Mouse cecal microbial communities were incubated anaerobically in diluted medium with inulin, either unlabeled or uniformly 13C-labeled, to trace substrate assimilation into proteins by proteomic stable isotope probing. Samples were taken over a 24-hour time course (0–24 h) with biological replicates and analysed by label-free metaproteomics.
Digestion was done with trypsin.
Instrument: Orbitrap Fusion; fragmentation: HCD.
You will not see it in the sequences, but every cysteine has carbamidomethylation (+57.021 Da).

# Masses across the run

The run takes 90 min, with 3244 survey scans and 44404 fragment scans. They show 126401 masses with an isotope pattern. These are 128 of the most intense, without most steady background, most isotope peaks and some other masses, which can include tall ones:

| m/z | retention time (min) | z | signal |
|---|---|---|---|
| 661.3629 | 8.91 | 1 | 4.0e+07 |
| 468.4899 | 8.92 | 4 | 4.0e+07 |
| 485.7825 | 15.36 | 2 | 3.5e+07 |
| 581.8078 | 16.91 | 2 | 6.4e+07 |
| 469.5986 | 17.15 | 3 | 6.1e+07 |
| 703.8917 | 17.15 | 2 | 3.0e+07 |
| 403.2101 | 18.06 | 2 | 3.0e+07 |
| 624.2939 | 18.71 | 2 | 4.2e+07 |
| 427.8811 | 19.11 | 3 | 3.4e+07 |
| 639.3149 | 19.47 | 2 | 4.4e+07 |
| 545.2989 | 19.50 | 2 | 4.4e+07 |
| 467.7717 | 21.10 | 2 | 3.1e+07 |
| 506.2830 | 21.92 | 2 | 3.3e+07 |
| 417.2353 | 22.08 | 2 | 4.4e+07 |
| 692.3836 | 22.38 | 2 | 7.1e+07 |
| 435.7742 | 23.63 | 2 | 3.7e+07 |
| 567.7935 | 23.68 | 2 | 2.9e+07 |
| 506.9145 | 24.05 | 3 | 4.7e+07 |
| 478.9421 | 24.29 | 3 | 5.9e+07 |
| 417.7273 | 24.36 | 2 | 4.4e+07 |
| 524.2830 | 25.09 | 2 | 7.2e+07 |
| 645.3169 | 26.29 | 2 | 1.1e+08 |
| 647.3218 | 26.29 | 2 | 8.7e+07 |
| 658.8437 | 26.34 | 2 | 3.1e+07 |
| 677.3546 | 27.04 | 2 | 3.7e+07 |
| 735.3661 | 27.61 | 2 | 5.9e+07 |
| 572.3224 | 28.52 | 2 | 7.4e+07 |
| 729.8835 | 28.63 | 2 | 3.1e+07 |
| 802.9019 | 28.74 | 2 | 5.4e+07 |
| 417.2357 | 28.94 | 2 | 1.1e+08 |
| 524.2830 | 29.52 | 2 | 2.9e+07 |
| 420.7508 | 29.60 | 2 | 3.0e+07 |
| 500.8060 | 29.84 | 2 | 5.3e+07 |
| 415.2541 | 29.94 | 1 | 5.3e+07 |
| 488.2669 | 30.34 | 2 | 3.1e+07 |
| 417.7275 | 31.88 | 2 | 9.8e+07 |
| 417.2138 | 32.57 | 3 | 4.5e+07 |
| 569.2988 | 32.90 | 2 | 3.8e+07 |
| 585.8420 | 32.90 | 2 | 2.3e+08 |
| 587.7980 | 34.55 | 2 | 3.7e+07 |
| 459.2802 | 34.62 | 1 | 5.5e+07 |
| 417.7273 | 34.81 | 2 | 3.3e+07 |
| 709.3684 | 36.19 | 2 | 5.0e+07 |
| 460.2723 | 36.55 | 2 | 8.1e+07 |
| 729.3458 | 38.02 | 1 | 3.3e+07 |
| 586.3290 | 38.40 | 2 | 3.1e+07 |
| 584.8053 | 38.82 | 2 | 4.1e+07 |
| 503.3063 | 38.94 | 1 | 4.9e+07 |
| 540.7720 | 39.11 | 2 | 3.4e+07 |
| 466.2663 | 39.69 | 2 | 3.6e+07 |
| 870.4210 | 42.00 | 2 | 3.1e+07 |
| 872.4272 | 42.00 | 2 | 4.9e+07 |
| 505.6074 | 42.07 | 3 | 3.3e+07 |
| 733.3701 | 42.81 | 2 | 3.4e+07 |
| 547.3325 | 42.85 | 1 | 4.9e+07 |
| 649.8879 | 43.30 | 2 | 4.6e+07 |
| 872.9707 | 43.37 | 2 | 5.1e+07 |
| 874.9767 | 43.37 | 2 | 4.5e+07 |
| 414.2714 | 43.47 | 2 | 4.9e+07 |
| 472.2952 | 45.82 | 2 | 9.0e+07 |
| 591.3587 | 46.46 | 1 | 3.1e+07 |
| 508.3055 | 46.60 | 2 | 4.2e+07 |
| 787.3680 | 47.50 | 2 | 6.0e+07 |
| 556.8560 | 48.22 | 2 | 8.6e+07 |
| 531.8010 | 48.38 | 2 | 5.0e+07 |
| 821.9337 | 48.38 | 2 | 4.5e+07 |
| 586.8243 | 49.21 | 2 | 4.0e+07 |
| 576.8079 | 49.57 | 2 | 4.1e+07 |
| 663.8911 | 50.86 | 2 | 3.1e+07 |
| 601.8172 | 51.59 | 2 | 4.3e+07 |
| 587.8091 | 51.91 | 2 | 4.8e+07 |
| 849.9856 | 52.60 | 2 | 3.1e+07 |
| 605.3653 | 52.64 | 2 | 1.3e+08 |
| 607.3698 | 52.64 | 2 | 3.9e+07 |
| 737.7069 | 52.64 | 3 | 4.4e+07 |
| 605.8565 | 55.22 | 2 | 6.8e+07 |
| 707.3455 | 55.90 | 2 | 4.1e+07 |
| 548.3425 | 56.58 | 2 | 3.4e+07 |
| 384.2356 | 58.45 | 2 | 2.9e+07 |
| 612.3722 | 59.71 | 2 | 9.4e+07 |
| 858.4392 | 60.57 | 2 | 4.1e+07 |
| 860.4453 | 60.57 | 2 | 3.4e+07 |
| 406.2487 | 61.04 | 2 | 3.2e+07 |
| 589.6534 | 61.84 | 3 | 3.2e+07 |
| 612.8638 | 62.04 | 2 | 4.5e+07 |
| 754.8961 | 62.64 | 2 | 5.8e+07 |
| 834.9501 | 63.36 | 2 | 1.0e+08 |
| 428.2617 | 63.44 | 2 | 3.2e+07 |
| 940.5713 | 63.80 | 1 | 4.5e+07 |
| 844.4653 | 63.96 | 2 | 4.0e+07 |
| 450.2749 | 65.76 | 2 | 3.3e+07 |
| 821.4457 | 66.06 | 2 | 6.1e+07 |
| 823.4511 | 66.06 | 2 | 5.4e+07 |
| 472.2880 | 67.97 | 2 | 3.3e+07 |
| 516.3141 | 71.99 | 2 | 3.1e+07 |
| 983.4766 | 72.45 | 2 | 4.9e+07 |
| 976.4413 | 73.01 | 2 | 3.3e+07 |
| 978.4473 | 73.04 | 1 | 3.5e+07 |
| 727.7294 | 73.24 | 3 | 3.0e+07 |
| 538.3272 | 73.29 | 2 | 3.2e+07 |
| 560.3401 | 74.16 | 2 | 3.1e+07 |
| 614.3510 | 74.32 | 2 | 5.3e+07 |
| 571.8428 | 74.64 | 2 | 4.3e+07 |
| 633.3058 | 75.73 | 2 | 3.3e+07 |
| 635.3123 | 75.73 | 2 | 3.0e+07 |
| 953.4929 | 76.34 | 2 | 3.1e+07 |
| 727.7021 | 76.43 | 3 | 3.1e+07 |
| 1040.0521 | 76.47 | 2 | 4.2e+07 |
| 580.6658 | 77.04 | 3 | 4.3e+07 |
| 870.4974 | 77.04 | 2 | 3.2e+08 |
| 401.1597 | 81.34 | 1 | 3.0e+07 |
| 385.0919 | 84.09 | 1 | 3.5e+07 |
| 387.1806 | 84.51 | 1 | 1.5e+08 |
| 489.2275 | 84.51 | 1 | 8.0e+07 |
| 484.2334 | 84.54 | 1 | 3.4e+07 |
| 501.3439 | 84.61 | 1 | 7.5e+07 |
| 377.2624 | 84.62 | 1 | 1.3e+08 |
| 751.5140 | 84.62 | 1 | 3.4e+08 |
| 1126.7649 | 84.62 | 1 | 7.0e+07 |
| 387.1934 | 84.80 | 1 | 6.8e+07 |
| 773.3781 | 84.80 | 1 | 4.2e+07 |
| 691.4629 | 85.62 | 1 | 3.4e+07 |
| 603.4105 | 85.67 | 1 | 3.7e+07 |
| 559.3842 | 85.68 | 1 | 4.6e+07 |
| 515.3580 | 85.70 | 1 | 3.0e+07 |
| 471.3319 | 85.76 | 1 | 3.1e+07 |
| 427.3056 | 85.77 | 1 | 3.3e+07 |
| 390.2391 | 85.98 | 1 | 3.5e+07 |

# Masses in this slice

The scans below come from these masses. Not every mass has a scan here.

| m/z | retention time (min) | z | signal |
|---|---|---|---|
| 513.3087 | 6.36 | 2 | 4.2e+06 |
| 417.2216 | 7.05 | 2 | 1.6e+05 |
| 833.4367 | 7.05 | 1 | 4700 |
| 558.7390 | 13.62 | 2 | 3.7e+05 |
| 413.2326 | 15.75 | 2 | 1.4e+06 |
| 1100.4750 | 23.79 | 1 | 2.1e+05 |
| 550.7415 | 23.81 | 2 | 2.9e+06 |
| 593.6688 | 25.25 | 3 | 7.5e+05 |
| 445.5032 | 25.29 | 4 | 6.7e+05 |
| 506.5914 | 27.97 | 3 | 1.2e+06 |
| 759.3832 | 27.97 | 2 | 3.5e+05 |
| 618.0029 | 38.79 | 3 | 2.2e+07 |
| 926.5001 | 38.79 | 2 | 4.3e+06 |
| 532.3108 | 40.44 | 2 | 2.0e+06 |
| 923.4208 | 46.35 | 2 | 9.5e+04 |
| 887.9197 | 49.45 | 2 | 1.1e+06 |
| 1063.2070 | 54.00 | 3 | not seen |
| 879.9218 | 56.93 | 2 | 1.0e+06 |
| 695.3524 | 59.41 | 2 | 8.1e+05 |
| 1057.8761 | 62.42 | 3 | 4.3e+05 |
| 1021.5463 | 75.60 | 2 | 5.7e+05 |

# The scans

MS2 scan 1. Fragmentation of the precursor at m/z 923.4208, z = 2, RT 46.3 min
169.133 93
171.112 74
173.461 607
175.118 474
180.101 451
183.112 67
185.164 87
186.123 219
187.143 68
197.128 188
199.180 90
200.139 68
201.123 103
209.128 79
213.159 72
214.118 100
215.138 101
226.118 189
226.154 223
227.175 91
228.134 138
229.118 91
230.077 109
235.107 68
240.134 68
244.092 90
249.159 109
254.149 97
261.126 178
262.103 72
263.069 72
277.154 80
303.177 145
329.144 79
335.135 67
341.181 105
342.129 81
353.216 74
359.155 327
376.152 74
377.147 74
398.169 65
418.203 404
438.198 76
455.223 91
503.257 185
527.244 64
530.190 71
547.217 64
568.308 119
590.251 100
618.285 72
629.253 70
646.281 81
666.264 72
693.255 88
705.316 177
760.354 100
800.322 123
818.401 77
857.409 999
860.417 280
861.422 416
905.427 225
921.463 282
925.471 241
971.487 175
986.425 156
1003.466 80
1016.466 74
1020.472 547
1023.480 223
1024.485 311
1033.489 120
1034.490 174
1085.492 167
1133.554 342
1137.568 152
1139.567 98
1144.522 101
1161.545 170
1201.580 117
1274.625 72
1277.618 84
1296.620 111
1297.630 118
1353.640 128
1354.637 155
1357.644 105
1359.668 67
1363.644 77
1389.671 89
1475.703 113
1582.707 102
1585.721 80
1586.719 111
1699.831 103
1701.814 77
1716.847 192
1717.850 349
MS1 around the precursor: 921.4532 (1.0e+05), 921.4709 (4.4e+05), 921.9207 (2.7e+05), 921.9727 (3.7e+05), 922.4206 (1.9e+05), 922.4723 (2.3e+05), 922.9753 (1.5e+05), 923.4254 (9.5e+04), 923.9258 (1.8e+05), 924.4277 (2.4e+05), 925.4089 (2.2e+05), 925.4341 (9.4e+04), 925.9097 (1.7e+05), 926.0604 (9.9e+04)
Assignments: y1 +R 175.118 | y4 +AGD 418.203 | y6 +GD 590.251 | y8 +GL 760.354 | y9 +P 857.409 | y10 +Y 1020.472 | y11 +I 1133.554 | y12 +Y 1296.620 | y13 +G 1353.640 | y15 +DN 1582.707 | b2 +LM(+15.99) 261.126 | b3 +D 376.152 | b5 +NG 547.217 | b8 +YIY 986.425 | b2-64 197.128 | b5-17 530.190 | b6-64 646.281 | b6-17 693.255 | internal GLG 228.134 | internal GDA 244.092 | internal NGY 335.135 | y12 iso1 1297.630 | y13 iso1 1354.637
ID: LM(+15.99)DNGYIYPGLGDAGDR via the M+3 peak (99%)

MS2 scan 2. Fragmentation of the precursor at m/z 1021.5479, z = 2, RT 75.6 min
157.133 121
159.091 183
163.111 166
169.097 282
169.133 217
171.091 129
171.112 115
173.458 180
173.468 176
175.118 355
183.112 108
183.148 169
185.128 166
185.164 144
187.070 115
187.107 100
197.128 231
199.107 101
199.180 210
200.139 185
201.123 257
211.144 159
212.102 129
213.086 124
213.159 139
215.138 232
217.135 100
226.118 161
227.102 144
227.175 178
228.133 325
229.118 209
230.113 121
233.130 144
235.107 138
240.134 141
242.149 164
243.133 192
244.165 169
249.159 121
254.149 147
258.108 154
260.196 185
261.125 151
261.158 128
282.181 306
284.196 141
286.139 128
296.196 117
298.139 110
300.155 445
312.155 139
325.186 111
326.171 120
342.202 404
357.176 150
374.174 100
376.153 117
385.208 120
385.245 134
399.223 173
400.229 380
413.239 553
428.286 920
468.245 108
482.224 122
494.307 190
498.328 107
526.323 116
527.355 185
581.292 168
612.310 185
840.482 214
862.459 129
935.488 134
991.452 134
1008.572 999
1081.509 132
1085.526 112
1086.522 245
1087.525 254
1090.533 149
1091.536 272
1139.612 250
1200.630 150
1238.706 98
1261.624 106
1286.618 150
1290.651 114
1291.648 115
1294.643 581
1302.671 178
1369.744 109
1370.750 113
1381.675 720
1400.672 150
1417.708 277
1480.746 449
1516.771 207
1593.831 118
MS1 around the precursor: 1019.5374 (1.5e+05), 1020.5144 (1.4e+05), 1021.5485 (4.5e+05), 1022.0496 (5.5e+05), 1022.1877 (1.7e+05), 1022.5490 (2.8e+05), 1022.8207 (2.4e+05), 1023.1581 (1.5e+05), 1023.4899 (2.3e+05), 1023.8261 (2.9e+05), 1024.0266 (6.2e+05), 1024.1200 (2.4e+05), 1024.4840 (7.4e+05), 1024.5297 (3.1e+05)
Assignments: y2 +IK 260.196 | y4 +PA 428.286 | y5 +V 527.355 | y8 +PTD 840.482 | y10 +PA 1008.572 | y11 +M 1139.612 | y12 +Y 1302.671 | y13 +D 1417.708 | y14 +V 1516.771 | b2 +LL 227.175 | b3 +D 342.202 | b4 +A 413.239 | b5 +I 526.323 | y13-17 1400.672 | a2 199.180 | a4 385.245 | a5 498.328 | internal PAI 282.181 | internal AIV 284.196 | internal LDA 300.155 | internal DVP 312.155 | internal DAIV 399.223 | internal PAPTD 482.224 | internal PAPTDV 581.292
ID: LLDAIVDYMPAPTDVPAIK (99%)

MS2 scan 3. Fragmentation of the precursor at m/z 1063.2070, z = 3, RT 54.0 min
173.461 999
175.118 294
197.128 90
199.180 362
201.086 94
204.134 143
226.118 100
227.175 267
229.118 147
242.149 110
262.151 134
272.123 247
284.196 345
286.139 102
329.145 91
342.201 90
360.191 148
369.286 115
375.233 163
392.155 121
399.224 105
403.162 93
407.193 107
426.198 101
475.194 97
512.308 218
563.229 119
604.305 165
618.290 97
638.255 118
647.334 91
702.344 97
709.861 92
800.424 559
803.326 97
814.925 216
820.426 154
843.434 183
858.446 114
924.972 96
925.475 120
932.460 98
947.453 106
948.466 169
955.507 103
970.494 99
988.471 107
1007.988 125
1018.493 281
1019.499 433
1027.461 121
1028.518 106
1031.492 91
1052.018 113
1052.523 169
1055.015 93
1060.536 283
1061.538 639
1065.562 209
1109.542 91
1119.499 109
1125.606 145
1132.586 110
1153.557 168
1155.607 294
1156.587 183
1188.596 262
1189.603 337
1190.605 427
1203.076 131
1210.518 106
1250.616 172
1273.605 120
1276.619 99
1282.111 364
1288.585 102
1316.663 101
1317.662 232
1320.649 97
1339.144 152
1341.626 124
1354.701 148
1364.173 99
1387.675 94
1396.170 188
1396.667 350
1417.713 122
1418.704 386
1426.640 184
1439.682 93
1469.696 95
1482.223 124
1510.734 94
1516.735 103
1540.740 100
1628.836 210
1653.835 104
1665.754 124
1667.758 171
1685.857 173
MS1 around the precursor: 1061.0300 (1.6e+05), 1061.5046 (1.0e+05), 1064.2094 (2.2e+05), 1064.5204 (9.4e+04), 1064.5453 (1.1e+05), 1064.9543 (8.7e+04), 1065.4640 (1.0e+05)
Assignments: y1 +R 175.118 | y8 858.446 | y11 +PTV 1155.607 | y20^2 1052.018 | y23^2 +TNS 1203.076 | y25^2 +GT 1282.111 | y27^2 +DL 1396.170 | b2 +II 227.175 | b3 +G 284.196 | b5 +ID 512.308 | y25-17^2 1273.605 | y27-64^2 1364.173 | b20-18^2 1007.988 | b23-18^2 1156.587 | a2 199.180 | y20^2 iso1 1052.523 | y27^2 iso1 1396.667
ID: IIGIDLGTTNSCVAVM(+15.99)EGGKPTVIANQEGAR (90%)

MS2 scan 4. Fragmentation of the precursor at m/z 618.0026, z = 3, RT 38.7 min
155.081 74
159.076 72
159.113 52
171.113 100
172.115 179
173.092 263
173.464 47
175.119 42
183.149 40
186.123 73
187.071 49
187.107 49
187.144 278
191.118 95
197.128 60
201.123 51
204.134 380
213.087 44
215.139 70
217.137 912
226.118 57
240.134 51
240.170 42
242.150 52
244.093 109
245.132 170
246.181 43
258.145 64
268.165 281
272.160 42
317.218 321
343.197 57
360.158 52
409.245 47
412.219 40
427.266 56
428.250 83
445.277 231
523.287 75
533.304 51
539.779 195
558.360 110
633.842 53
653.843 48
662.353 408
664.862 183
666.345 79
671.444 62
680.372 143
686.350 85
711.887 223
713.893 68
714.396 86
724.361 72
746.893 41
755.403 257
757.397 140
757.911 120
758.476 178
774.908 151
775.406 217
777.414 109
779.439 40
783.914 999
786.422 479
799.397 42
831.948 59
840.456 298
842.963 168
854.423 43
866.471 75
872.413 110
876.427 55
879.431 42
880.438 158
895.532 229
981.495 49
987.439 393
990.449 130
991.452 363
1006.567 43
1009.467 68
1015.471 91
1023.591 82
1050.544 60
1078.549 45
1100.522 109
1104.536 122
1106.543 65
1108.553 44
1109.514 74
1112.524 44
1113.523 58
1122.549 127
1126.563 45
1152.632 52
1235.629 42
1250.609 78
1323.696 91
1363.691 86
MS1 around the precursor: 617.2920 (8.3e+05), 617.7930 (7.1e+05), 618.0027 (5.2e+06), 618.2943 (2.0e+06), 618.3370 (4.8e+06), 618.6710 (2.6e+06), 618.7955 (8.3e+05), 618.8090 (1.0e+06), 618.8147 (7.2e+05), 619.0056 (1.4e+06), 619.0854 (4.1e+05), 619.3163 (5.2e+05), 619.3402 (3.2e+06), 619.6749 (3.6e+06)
Assignments: y2 +GK 204.134 | y3 +L 317.218 | y3^2 159.113 | y4 +Q 445.277 | y5 +I 558.360 | y6 +L 671.444 | y7 +S 758.476 | y8 +H 895.532 | y9 +Q 1023.591 | y10 +E 1152.632 | y11^2 +N 633.842 | y12 +G 1323.696 | y12^2 662.353 | y13^2 +V 711.887 | y14^2 +S 755.403 | y15^2 +G 783.914 | y16^2 +I 840.456 | b2 +AT 173.092 | b4 +IG 343.197 | y2-18 186.123 | y2-17 187.107 | y4-18 427.266 | y4-17 428.250 | y9-17 1006.567 | y12-17^2 653.843 | y14-17^2 746.893 | y15-18^2 774.908 | y15-17^2 775.406 | y16-17^2 831.948 | b2-18 155.081 | b3-18 268.165 | b5-18 412.219 | internal IG 171.113 | internal TI-28 187.144 | internal TI-18 197.128 | internal SL 201.123 | internal TI 215.139 | internal IGS-18 240.134 | internal IQ 242.150 | internal IGS 258.145 | internal TIG 272.160
ID: ATIGSVGNEQHSLIQLGK (99%)
Likely also present: DAGLDVYEQVK (2+), giving b2 187.071 | b3 244.093 | y2 246.181 | y5 666.345 | y7 880.438 | y9 1050.544

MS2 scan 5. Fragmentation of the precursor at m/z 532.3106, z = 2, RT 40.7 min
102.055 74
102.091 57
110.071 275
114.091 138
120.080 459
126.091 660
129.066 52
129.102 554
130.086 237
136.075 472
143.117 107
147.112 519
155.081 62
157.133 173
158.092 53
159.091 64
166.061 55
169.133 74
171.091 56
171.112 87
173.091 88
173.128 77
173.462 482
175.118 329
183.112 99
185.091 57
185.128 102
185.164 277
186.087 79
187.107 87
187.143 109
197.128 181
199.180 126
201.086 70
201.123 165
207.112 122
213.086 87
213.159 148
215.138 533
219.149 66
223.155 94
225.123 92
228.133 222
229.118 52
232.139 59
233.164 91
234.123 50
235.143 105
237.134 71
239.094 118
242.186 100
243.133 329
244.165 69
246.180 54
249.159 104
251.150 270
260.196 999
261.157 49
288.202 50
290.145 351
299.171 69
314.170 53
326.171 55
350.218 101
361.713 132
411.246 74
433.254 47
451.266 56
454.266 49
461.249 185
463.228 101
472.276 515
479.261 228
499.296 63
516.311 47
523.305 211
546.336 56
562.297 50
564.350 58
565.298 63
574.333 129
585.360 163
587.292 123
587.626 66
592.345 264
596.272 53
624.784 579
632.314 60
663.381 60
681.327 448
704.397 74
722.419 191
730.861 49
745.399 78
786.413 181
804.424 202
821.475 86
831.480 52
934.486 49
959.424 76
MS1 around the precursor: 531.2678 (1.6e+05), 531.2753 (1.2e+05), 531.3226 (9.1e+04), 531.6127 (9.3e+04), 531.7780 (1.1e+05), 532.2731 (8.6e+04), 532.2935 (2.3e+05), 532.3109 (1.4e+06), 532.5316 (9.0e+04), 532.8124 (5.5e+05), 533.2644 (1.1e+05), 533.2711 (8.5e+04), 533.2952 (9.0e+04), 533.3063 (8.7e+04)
Assignments: y1 +K 147.112 | y2 +L 260.196 | y4 +PD 472.276 | y5 +L 585.360 | b2 +IH 251.150 | b3 +V 350.218 | b4 +E 479.261 | b5 +L 592.345 | b7 +PD 804.424 | y1-18 129.102 | y1-17 130.086 | y2-18 242.186 | y4-18 454.266 | b4-18 461.249 | b5-18 574.333 | b7-18 786.413 | a2 223.155 | a4 451.266 | a5 564.350 | p-18^2 523.305 | internal LPD 326.171 | immonium E 102.055 | immonium H 110.071
ID: IHVELPDLK (98%)

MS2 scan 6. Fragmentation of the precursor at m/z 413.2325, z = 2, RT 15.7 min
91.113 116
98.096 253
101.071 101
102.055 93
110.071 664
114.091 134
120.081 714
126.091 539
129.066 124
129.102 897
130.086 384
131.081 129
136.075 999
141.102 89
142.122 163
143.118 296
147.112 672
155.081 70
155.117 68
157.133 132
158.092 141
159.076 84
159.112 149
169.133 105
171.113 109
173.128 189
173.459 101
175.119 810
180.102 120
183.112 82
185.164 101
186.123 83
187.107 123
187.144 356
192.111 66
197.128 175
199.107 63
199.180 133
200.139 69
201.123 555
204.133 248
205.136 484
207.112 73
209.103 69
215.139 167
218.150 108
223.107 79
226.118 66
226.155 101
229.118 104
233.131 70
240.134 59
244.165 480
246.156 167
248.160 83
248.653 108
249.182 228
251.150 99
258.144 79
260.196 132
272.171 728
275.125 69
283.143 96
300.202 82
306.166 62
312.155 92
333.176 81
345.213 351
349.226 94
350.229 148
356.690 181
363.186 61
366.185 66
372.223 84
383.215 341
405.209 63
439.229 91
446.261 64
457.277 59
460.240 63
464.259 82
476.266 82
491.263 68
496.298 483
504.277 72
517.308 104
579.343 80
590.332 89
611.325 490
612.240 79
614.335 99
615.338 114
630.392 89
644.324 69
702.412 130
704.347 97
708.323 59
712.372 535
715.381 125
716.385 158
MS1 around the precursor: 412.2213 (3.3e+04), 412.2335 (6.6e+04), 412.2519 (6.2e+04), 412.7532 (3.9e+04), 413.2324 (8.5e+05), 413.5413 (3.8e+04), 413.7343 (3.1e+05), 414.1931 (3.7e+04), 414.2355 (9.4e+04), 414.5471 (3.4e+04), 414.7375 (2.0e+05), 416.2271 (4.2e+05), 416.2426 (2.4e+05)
Assignments: y1 +R 175.119 | y2 +A 246.156 | y3 +H 383.215 | y4 +I 496.298 | y4^2 248.653 | y5 +D 611.325 | y5^2 306.166 | y6 +T 712.372 | y6^2 356.690 | b2 +IT 215.139 | y1-17 158.092 | y3-17 366.185 | b2-18 197.128 | b3-18 312.155 | a2 187.144 | immonium H 110.071
ID: ITDIHAR (99%)

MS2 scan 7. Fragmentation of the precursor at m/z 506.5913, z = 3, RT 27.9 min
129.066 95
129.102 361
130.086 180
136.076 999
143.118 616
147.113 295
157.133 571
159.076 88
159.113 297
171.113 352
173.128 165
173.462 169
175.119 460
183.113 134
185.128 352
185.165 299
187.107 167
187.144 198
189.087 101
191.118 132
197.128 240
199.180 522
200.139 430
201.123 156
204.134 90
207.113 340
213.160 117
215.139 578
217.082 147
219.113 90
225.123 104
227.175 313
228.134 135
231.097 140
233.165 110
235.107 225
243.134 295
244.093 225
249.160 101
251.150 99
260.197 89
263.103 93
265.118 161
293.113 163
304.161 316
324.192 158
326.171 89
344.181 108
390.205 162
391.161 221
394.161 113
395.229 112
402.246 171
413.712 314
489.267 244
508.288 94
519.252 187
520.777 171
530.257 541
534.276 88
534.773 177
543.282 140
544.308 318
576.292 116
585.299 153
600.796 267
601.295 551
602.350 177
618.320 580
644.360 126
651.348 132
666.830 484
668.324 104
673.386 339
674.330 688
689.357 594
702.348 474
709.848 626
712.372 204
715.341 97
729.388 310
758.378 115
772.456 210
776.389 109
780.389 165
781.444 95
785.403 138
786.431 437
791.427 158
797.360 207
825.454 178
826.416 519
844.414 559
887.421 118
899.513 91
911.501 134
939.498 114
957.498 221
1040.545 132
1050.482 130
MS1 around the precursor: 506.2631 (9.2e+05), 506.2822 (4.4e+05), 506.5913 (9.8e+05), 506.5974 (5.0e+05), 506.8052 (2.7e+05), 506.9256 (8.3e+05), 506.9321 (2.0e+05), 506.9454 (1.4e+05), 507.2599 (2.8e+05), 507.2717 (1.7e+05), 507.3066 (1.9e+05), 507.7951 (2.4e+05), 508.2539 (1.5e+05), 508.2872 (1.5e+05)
Assignments: y1 +R 175.119 | y2 +E 304.161 | y4 +PE 530.257 | y5 +A 601.295 | y6 +K 729.388 | y7 +D 844.414 | y8 +I 957.498 | y10^2 +EN 600.796 | y11^2 +F 674.330 | y12^2 +A 709.848 | b2 +VA 171.113 | b10^2 543.282 | b10-18^2 534.276 | b10-17^2 534.773 | a2 143.118 | internal FEN 391.161
ID: VAFENIDKAPEER (99%)

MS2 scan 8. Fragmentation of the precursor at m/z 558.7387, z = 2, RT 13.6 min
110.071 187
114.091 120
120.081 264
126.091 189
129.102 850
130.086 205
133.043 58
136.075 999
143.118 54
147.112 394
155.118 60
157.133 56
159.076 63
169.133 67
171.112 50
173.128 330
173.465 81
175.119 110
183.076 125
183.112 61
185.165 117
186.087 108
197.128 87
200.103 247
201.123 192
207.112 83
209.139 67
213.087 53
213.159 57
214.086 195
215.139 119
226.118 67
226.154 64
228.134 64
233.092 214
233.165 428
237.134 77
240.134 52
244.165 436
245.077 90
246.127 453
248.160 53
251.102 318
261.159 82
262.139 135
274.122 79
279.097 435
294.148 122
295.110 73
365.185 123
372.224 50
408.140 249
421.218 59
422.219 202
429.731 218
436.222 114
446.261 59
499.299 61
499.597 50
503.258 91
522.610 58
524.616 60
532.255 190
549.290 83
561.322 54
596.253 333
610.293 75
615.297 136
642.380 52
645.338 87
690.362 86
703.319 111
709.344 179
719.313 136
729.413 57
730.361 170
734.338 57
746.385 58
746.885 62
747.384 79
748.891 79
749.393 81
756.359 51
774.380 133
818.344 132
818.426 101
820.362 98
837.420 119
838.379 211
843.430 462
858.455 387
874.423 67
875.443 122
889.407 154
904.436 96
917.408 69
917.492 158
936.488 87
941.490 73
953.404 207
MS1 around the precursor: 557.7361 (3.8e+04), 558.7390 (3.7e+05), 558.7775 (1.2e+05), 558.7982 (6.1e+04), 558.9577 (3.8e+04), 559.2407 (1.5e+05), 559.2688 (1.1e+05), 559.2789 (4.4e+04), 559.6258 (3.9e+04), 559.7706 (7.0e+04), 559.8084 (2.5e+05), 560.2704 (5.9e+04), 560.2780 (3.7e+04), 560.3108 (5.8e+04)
Assignments: y1 +K 147.112 | y2 +M(+15.99) 294.148 | y3 +A 365.185 | y4 +A 436.222 | y5 +C 596.253 | y7 +EI 838.379 | y8 +D 953.404 | b2 +YD 279.097 | b3 +E 408.140 | y1-18 129.102 | y1-17 130.086 | y4-64 372.224 | y5-64 532.255 | y6-64 645.338 | y7-64 774.380 | y7-18 820.362 | y8-64 889.407 | a2 251.102 | immonium C(cam) 133.043 | immonium Y 136.075
ID: YDEICAAM(+15.99)K (99%)

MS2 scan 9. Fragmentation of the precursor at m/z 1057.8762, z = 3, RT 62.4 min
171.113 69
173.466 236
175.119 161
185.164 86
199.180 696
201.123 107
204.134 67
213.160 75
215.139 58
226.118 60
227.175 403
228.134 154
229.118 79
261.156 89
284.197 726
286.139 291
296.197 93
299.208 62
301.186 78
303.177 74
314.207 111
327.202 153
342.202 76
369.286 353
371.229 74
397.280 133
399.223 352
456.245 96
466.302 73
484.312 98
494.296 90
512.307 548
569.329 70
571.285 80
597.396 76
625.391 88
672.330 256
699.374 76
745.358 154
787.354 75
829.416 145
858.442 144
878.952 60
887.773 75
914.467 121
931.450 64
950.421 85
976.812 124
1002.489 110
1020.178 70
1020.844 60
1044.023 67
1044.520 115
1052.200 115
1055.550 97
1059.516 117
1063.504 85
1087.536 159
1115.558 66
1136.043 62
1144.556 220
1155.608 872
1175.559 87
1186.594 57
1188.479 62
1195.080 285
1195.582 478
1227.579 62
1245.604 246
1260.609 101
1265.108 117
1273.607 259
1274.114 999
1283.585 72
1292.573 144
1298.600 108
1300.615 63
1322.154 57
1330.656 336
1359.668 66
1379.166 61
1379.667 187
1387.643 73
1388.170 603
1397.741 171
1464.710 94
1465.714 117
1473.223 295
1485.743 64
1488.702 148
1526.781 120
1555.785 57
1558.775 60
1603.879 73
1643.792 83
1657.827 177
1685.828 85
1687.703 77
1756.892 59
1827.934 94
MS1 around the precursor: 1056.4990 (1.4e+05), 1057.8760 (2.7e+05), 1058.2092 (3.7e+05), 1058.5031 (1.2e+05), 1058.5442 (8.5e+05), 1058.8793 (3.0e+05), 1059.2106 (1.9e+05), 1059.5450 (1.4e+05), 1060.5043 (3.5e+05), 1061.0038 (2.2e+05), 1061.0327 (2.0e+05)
Against scan 3, this peptide measures about 15.99 Da lighter. Shared peaks include scan 3's b2, b3, b5, y1, y8 and y11. Shifted by that mass, divided by the ion's charge: that scan's y20^2 to 1044.023, y23^2 to 1195.080, y25^2 to 1274.114, y27^2 to 1388.170.
Assignments: y1 +R 175.119 | y3 +GA 303.177 | y7 745.358 | y8 +I 858.442 | y11 +PTV 1155.608 | y14 +GGK 1397.741 | y14^2 699.374 | y15 +E 1526.781 | y16 +M 1657.827 | y16^2 829.416 | y17 +V 1756.892 | y17^2 878.952 | y18 +A 1827.934 | y18^2 914.467 | y20^2 +CV 1044.023 | y21^2 +S 1087.536 | y22^2 +N 1144.556 | y23^2 +T 1195.080 | y25^2 +GT 1274.114 | y26^2 +L 1330.656 | y27^2 +D 1388.170 | y29^2 +GI 1473.223 | y30^3 +I 1020.178 | b2 +II 227.175 | b3 +G 284.197 | b4 +I 397.280 | b5 +D 512.307 | b6 +L 625.391 | b12 1245.604 | y22-17^2 1136.043 | y25-18^2 1265.108 | y26-17^2 1322.154 | y27-18^2 1379.166 | y27-17^2 1379.667 | y29-17^2 1464.710 | b5-18 494.296 | a2 199.180 | a4 369.286 | a5 484.312 | a6 597.396 | p-17^3 1052.200 | internal IG 171.113 | internal VI-28 185.164 | internal TV 201.123 | internal VI 213.160 | internal ID 229.118 | internal GID 286.139 | internal TVI-18 296.197 | internal TVI 314.207 | internal KPT 327.202 | internal IDL 342.202 | internal IGID 399.223 | y20^2 iso1 1044.520 | y23^2 iso1 1195.582
ID: IIGIDLGTTNSCVAVMEGGKPTVIANQEGAR (99%)

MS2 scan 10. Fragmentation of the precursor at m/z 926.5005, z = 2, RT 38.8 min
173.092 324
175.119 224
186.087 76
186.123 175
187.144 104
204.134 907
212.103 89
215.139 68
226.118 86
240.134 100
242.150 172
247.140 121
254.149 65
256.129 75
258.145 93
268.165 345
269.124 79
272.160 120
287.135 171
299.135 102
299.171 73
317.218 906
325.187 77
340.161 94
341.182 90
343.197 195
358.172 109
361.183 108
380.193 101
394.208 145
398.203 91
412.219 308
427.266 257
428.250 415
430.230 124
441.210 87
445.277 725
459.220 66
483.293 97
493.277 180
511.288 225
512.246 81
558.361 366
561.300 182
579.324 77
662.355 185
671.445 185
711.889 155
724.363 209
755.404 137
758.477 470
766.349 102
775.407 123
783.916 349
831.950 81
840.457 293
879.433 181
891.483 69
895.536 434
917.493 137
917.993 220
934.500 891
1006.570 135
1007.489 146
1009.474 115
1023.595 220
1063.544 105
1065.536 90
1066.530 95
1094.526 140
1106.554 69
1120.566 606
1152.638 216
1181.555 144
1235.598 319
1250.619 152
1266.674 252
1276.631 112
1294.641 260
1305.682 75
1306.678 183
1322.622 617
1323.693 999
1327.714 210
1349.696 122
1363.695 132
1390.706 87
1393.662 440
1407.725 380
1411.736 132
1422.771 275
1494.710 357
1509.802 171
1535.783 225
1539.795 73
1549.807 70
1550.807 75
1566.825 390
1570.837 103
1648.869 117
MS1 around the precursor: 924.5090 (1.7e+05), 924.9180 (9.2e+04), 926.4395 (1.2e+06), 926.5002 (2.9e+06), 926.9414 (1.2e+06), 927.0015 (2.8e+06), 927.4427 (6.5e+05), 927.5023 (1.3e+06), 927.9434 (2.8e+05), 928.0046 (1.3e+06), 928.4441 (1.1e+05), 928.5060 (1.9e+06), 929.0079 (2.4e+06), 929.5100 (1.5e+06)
The same neutral mass as scan 4, in a different charge state and at about the same time. The peaks in common include scan 4's y9, y10, y12, y12^2, y13^2, y14^2, y15^2 and y16^2.
Assignments: y2 +GK 204.134 | y3 +L 317.218 | y4 +Q 445.277 | y5 +I 558.361 | y6 +L 671.445 | y7 +S 758.477 | y8 +H 895.536 | y9 +Q 1023.595 | y10 +E 1152.638 | y11 +N 1266.674 | y12 +G 1323.693 | y12^2 662.355 | y13 +V 1422.771 | y13^2 711.889 | y14 +S 1509.802 | y14^2 755.404 | y15 +G 1566.825 | y15^2 783.916 | y16^2 +I 840.457 | b2 +AT 173.092 | b4 +IG 343.197 | b5 +S 430.230 | b11 1094.526 | b12 +S 1181.555 | b13 +L 1294.641 | b14 +I 1407.725 | b15 +Q 1535.783 | b16 +L 1648.869 | y2-18 186.123 | y4-18 427.266 | y4-17 428.250 | y9-17 1006.570 | y12-18 1305.682 | y12-17 1306.678 | y15-17 1549.807 | y15-17^2 775.407 | y16-17^2 831.950 | b3-18 268.165 | b4-18 325.187 | b5-18 412.219 | b6-18 511.288 | b13-18 1276.631 | b14-17 1390.706 | a11 1066.530 | p-18^2 917.493 | p-17^2 917.993 | internal TI-28 187.144 | internal TI 215.139 | internal IGS-18 240.134 | internal IQ 242.150 | internal TIG-18 254.149 | internal IGS 258.145 | internal TIG 272.160 | internal QLG 299.171 | internal SVGN 358.172 | y15-17 iso1 1550.807
ID: ATIGSVGNEQHSLIQLGK (99%)

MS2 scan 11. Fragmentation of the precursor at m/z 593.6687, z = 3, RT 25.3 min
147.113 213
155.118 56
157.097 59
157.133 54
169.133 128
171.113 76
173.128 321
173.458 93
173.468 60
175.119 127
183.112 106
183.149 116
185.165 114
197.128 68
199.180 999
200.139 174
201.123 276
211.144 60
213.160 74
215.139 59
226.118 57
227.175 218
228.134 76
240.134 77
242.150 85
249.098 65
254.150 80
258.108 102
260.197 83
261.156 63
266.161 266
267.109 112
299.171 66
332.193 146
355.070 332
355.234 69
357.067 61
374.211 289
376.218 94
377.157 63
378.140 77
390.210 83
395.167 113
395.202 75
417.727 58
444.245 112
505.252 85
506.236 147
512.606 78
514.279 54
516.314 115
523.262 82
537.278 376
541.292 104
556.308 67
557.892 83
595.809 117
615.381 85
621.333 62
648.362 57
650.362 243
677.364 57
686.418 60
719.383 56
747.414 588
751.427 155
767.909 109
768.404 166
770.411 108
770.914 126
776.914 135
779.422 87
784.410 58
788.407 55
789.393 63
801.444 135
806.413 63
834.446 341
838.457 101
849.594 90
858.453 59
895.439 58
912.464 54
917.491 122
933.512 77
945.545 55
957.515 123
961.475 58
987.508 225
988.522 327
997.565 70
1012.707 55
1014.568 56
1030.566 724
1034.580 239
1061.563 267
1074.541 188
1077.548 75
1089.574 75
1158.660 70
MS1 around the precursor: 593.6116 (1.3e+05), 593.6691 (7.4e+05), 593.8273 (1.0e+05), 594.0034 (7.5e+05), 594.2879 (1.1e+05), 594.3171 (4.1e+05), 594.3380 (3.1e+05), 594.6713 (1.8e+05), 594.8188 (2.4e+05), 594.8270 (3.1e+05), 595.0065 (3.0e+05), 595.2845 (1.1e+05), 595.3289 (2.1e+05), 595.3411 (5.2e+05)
Assignments: y1 +R 175.119 | y3 +NT 390.210 | y4 +F 537.278 | y5 +L 650.362 | y6 +P 747.414 | y6^2 374.211 | y7 +S 834.446 | y7^2 417.727 | y8 +V 933.512 | y9 +P 1030.566 | y10 +K 1158.660 | y11^2 +H 648.362 | y13^2 +QE 776.914 | b2 +LI 227.175 | b3 +Q 355.234 | b5 +EH 621.333 | b8 +KPV 945.545 | y13-18^2 767.909 | y13-17^2 768.404 | b9-18 1014.568 | a2 199.180 | internal QEH-18 377.157 | internal QEH 395.167 | internal EHK 395.202 | internal QEHK 523.262
ID: LIQEHKPVSPLFNTR (99%)

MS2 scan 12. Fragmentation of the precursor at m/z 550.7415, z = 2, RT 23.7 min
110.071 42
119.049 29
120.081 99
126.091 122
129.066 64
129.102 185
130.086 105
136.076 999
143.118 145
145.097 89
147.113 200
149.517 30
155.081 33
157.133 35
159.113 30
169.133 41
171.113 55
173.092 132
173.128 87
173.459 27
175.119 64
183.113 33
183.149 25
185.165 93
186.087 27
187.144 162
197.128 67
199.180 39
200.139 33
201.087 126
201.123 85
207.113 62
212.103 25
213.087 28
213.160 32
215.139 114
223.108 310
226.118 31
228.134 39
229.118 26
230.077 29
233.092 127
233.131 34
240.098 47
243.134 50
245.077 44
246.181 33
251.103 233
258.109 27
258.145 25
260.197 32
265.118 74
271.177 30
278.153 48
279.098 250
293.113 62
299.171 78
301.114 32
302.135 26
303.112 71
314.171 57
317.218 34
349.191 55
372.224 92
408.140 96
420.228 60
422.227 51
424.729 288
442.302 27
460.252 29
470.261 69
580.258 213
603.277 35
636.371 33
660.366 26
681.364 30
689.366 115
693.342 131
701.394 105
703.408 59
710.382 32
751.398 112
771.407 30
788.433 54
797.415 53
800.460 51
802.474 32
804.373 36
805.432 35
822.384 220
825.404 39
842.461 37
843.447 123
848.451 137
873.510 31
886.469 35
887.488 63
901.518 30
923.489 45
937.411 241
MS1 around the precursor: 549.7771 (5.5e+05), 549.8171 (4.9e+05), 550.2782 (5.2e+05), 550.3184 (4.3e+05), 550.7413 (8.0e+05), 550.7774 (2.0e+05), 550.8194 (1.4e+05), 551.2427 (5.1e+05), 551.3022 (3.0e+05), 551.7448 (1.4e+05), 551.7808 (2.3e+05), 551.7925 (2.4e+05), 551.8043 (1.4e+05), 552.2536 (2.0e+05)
Relative to scan 8, this peptide measures about 15.99 Da lighter. Recurring here: that scan's b2, b3 and y1. Moved by the same mass: that scan's y2 to 278.153, y3 to 349.191, y4 to 420.228, y5 to 580.258, y7 to 822.384.
Assignments: y1 +K 147.113 | y2 +M 278.153 | y3 +A 349.191 | y4 +A 420.228 | y5 +C 580.258 | y6 +I 693.342 | y7 +E 822.384 | y8 +D 937.411 | b2 +YD 279.098 | b3 +E 408.140 | y1-18 129.102 | y1-17 130.086 | y7-18 804.373 | a2 251.103 | internal CAA 303.112 | immonium Y 136.076
ID: YDEICAAMK (99%)

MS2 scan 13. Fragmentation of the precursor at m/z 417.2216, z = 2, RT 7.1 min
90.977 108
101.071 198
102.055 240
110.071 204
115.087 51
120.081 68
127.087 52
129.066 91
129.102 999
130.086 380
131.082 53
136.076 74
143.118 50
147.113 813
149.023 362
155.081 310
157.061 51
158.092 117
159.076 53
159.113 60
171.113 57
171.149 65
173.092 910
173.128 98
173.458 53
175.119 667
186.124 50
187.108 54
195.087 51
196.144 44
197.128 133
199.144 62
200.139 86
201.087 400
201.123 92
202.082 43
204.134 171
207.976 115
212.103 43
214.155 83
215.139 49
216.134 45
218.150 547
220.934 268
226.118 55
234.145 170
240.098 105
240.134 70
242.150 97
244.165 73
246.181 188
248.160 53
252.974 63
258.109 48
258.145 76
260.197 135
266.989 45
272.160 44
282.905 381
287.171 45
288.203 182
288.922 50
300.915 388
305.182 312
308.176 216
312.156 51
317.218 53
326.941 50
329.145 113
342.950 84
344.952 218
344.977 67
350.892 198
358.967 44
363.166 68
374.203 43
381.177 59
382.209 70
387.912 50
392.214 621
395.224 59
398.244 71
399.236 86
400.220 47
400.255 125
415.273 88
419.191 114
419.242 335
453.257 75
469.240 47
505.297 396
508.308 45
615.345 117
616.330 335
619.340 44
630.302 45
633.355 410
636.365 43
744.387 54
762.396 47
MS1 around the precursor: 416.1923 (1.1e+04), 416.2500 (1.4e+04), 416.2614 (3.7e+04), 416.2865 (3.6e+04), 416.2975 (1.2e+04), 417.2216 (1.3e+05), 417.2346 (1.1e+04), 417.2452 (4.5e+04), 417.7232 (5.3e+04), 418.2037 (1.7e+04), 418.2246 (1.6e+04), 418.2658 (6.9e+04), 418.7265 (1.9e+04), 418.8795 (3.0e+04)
Assignments: y1 +K 147.113 | y2 +A 218.150 | y3 +S 305.182 | y4 +S 392.214 | y5 +I 505.297 | y6 +Q 633.355 | y7 +E 762.396 | b2 +AE 201.087 | b3 +Q 329.145 | y1-18 129.102 | y1-17 130.086 | y2-18 200.139 | y2-17 201.123 | y3-18 287.171 | y4-18 374.203 | y6-18 615.345 | y6-17 616.330 | y6-18^2 308.176 | y7-18 744.387 | a2 173.092 | immonium Q 101.071 | immonium E 102.055
ID: AEQISSAK (99%)

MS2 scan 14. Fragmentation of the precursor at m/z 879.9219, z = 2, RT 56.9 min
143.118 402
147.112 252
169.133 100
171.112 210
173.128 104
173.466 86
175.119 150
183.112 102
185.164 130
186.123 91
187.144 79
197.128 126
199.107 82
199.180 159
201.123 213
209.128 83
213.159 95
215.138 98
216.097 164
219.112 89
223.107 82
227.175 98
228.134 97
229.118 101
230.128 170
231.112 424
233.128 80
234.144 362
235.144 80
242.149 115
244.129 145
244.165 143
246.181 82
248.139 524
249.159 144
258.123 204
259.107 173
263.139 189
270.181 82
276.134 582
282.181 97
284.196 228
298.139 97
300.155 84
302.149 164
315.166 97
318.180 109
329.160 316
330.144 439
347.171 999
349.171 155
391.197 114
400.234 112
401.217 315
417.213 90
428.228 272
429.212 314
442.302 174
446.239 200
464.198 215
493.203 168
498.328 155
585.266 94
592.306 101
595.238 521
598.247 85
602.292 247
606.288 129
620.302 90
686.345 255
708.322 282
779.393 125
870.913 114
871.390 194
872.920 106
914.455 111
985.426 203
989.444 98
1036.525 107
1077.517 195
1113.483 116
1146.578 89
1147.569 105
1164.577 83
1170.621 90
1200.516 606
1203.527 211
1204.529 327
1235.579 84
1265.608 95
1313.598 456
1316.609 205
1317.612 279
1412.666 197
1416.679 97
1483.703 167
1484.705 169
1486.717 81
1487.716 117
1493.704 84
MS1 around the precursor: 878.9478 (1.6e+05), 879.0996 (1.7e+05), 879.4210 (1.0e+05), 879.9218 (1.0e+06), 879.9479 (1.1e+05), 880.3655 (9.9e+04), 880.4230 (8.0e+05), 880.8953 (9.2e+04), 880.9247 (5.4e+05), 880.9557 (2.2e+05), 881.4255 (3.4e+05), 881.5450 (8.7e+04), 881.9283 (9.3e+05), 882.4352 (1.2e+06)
Assignments: y1 +K 147.112 | y2 +S 234.144 | y3 +D 349.171 | y4 +D 464.198 | y5 +M 595.238 | y6 +I 708.322 | y7 +Y 871.390 | y8 +N 985.426 | y9 +Q 1113.483 | y10 +S 1200.516 | y11 +L 1313.598 | y12 +V 1412.666 | y13 +A 1483.703 | b2 +QF 276.134 | b3 +A 347.171 | b4 +V 446.239 | b2-18 258.123 | b2-17 259.107 | b3-18 329.160 | b3-17 330.144 | b4-18 428.228 | b4-17 429.212 | b10-17 1147.569 | a2 248.139 | p-18^2 870.913 | internal AV-28 143.118 | internal AV 171.112 | internal LS-28 173.128 | internal LS-18 183.112 | internal VL-28 185.164 | internal LS 201.123 | internal VL 213.159 | internal SQ 216.097 | internal FA 219.112 | internal AVL 284.196 | internal FAV 318.180 | internal NYI 391.197 | internal SQNY 493.203 | y13 iso1 1484.705
ID: QFAVLSQNYIMDDSK (99%)

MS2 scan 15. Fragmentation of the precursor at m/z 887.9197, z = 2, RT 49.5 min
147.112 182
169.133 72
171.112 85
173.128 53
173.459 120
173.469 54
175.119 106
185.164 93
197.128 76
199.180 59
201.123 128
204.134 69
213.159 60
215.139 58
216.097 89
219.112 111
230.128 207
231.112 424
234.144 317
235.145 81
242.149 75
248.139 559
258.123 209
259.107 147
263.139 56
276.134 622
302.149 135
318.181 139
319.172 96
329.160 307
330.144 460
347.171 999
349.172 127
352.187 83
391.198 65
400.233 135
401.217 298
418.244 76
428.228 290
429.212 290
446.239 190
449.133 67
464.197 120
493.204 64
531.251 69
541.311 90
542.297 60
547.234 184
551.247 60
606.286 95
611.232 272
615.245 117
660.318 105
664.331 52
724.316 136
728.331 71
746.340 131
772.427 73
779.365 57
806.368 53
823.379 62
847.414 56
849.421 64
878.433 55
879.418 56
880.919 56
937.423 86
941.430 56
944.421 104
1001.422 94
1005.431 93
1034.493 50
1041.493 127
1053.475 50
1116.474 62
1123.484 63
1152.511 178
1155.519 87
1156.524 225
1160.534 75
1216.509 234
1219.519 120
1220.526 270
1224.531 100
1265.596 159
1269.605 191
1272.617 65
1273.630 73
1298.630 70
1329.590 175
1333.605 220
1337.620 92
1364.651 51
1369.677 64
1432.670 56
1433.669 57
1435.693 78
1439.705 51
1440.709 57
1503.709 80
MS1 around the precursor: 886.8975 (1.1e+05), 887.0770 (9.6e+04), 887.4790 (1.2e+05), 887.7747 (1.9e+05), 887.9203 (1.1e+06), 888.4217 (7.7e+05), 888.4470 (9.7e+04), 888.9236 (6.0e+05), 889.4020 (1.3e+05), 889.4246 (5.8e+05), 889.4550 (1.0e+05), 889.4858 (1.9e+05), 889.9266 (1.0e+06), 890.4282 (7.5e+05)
Against scan 14, this peptide measures about 16.00 Da heavier. Recurring here: scan 14's b2, b3, b4, y1, y2, y3 and y4. Shifted by that mass: that scan's y5 to 611.232, y6 to 724.316, y8 to 1001.422, y10 to 1216.509, y11 to 1329.590.
Assignments: y1 +K 147.112 | y2 +S 234.144 | y3 +D 349.172 | y4 +D 464.197 | y5 +M(+15.99) 611.232 | y6 +I 724.316 | y8 +NY 1001.422 | y10 +SQ 1216.509 | y11 +L 1329.590 | b2 +QF 276.134 | b3 +A 347.171 | b4 +V 446.239 | y5-64 547.234 | y6-64 660.318 | y7-64 823.379 | y8-64 937.423 | y10-64 1152.511 | y11-64 1265.596 | y13-64 1435.693 | b2-18 258.123 | b2-17 259.107 | b3-18 329.160 | b3-17 330.144 | b4-18 428.228 | b4-17 429.212 | b5-18 541.311 | b5-17 542.297 | b9-17 1034.493 | a2 248.139 | a3 319.172 | a4 418.244 | internal AV 171.112 | internal LS-28 173.128 | internal VL-28 185.164 | internal LS 201.123 | internal VL 213.159 | internal SQ 216.097 | internal FA 219.112 | internal FAV 318.181 | internal NYI 391.198 | internal SQNY 493.204
ID: QFAVLSQNYIM(+15.99)DDSK (99%)

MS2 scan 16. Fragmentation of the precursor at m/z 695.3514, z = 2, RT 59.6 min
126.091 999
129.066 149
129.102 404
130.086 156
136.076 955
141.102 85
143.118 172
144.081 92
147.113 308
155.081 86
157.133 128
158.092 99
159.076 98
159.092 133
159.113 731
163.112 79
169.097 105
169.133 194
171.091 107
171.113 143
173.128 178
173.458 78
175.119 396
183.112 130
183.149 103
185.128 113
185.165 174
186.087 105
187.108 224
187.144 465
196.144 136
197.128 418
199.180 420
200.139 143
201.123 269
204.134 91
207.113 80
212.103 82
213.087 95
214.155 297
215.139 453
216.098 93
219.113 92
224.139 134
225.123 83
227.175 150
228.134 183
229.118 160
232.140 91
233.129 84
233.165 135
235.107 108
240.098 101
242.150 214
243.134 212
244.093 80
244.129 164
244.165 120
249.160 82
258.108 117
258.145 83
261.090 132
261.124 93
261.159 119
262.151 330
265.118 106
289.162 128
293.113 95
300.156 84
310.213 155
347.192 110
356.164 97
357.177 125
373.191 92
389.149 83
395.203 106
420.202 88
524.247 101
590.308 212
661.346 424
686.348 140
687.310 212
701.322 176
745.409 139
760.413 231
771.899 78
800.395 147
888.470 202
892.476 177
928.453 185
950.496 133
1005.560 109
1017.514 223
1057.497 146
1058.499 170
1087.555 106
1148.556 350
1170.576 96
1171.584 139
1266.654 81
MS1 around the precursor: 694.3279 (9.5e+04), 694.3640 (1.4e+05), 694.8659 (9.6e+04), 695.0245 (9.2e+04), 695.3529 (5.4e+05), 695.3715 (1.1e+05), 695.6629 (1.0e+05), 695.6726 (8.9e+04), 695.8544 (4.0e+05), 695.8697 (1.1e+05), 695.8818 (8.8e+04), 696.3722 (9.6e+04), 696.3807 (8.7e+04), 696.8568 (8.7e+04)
Assignments: y1 +R 175.119 | y2 +G 232.140 | y3 +G 289.162 | y4 +M 420.202 | y6 +GL 590.308 | y7 +A 661.346 | y8 +V 760.413 | y9 +Q 888.470 | y10 +E 1017.514 | y11 +M 1148.556 | b2 +QL 242.150 | b3 +M 373.191 | b7 800.395 | y1-17 158.092 | b2-18 224.139 | b2-17 225.123 | b3-17 356.164 | a2 214.155 | p-18^2 686.348 | internal VAG 228.134 | internal EQV 357.177 | internal MEQ 389.149
ID: QLMEQVAGLMGGR (99%)

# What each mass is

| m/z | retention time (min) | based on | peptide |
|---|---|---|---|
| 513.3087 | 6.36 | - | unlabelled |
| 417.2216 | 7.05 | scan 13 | AEQISSAK |
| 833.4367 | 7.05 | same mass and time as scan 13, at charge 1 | AEQISSAK |
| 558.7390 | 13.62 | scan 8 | YDEICAAM(+15.99)K |
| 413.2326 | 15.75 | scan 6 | ITDIHAR |
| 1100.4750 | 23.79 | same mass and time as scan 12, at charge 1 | YDEICAAMK |
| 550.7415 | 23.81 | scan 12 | YDEICAAMK |
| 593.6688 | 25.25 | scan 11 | LIQEHKPVSPLFNTR |
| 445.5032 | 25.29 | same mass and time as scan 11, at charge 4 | LIQEHKPVSPLFNTR |
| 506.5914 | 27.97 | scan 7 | VAFENIDKAPEER |
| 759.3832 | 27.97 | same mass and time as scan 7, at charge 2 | VAFENIDKAPEER |
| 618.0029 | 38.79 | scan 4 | ATIGSVGNEQHSLIQLGK |
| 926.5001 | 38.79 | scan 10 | ATIGSVGNEQHSLIQLGK |
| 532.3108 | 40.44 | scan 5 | IHVELPDLK |
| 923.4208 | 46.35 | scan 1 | LM(+15.99)DNGYIYPGLGDAGDR via the M+3 peak |
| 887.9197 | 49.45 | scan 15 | QFAVLSQNYIM(+15.99)DDSK |
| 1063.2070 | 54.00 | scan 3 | IIGIDLGTTNSCVAVM(+15.99)EGGKPTVIANQEGAR |
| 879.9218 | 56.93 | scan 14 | QFAVLSQNYIMDDSK |
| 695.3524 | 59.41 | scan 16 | QLMEQVAGLMGGR |
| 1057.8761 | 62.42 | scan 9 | IIGIDLGTTNSCVAVMEGGKPTVIANQEGAR |
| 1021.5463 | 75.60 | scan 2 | LLDAIVDYMPAPTDVPAIK |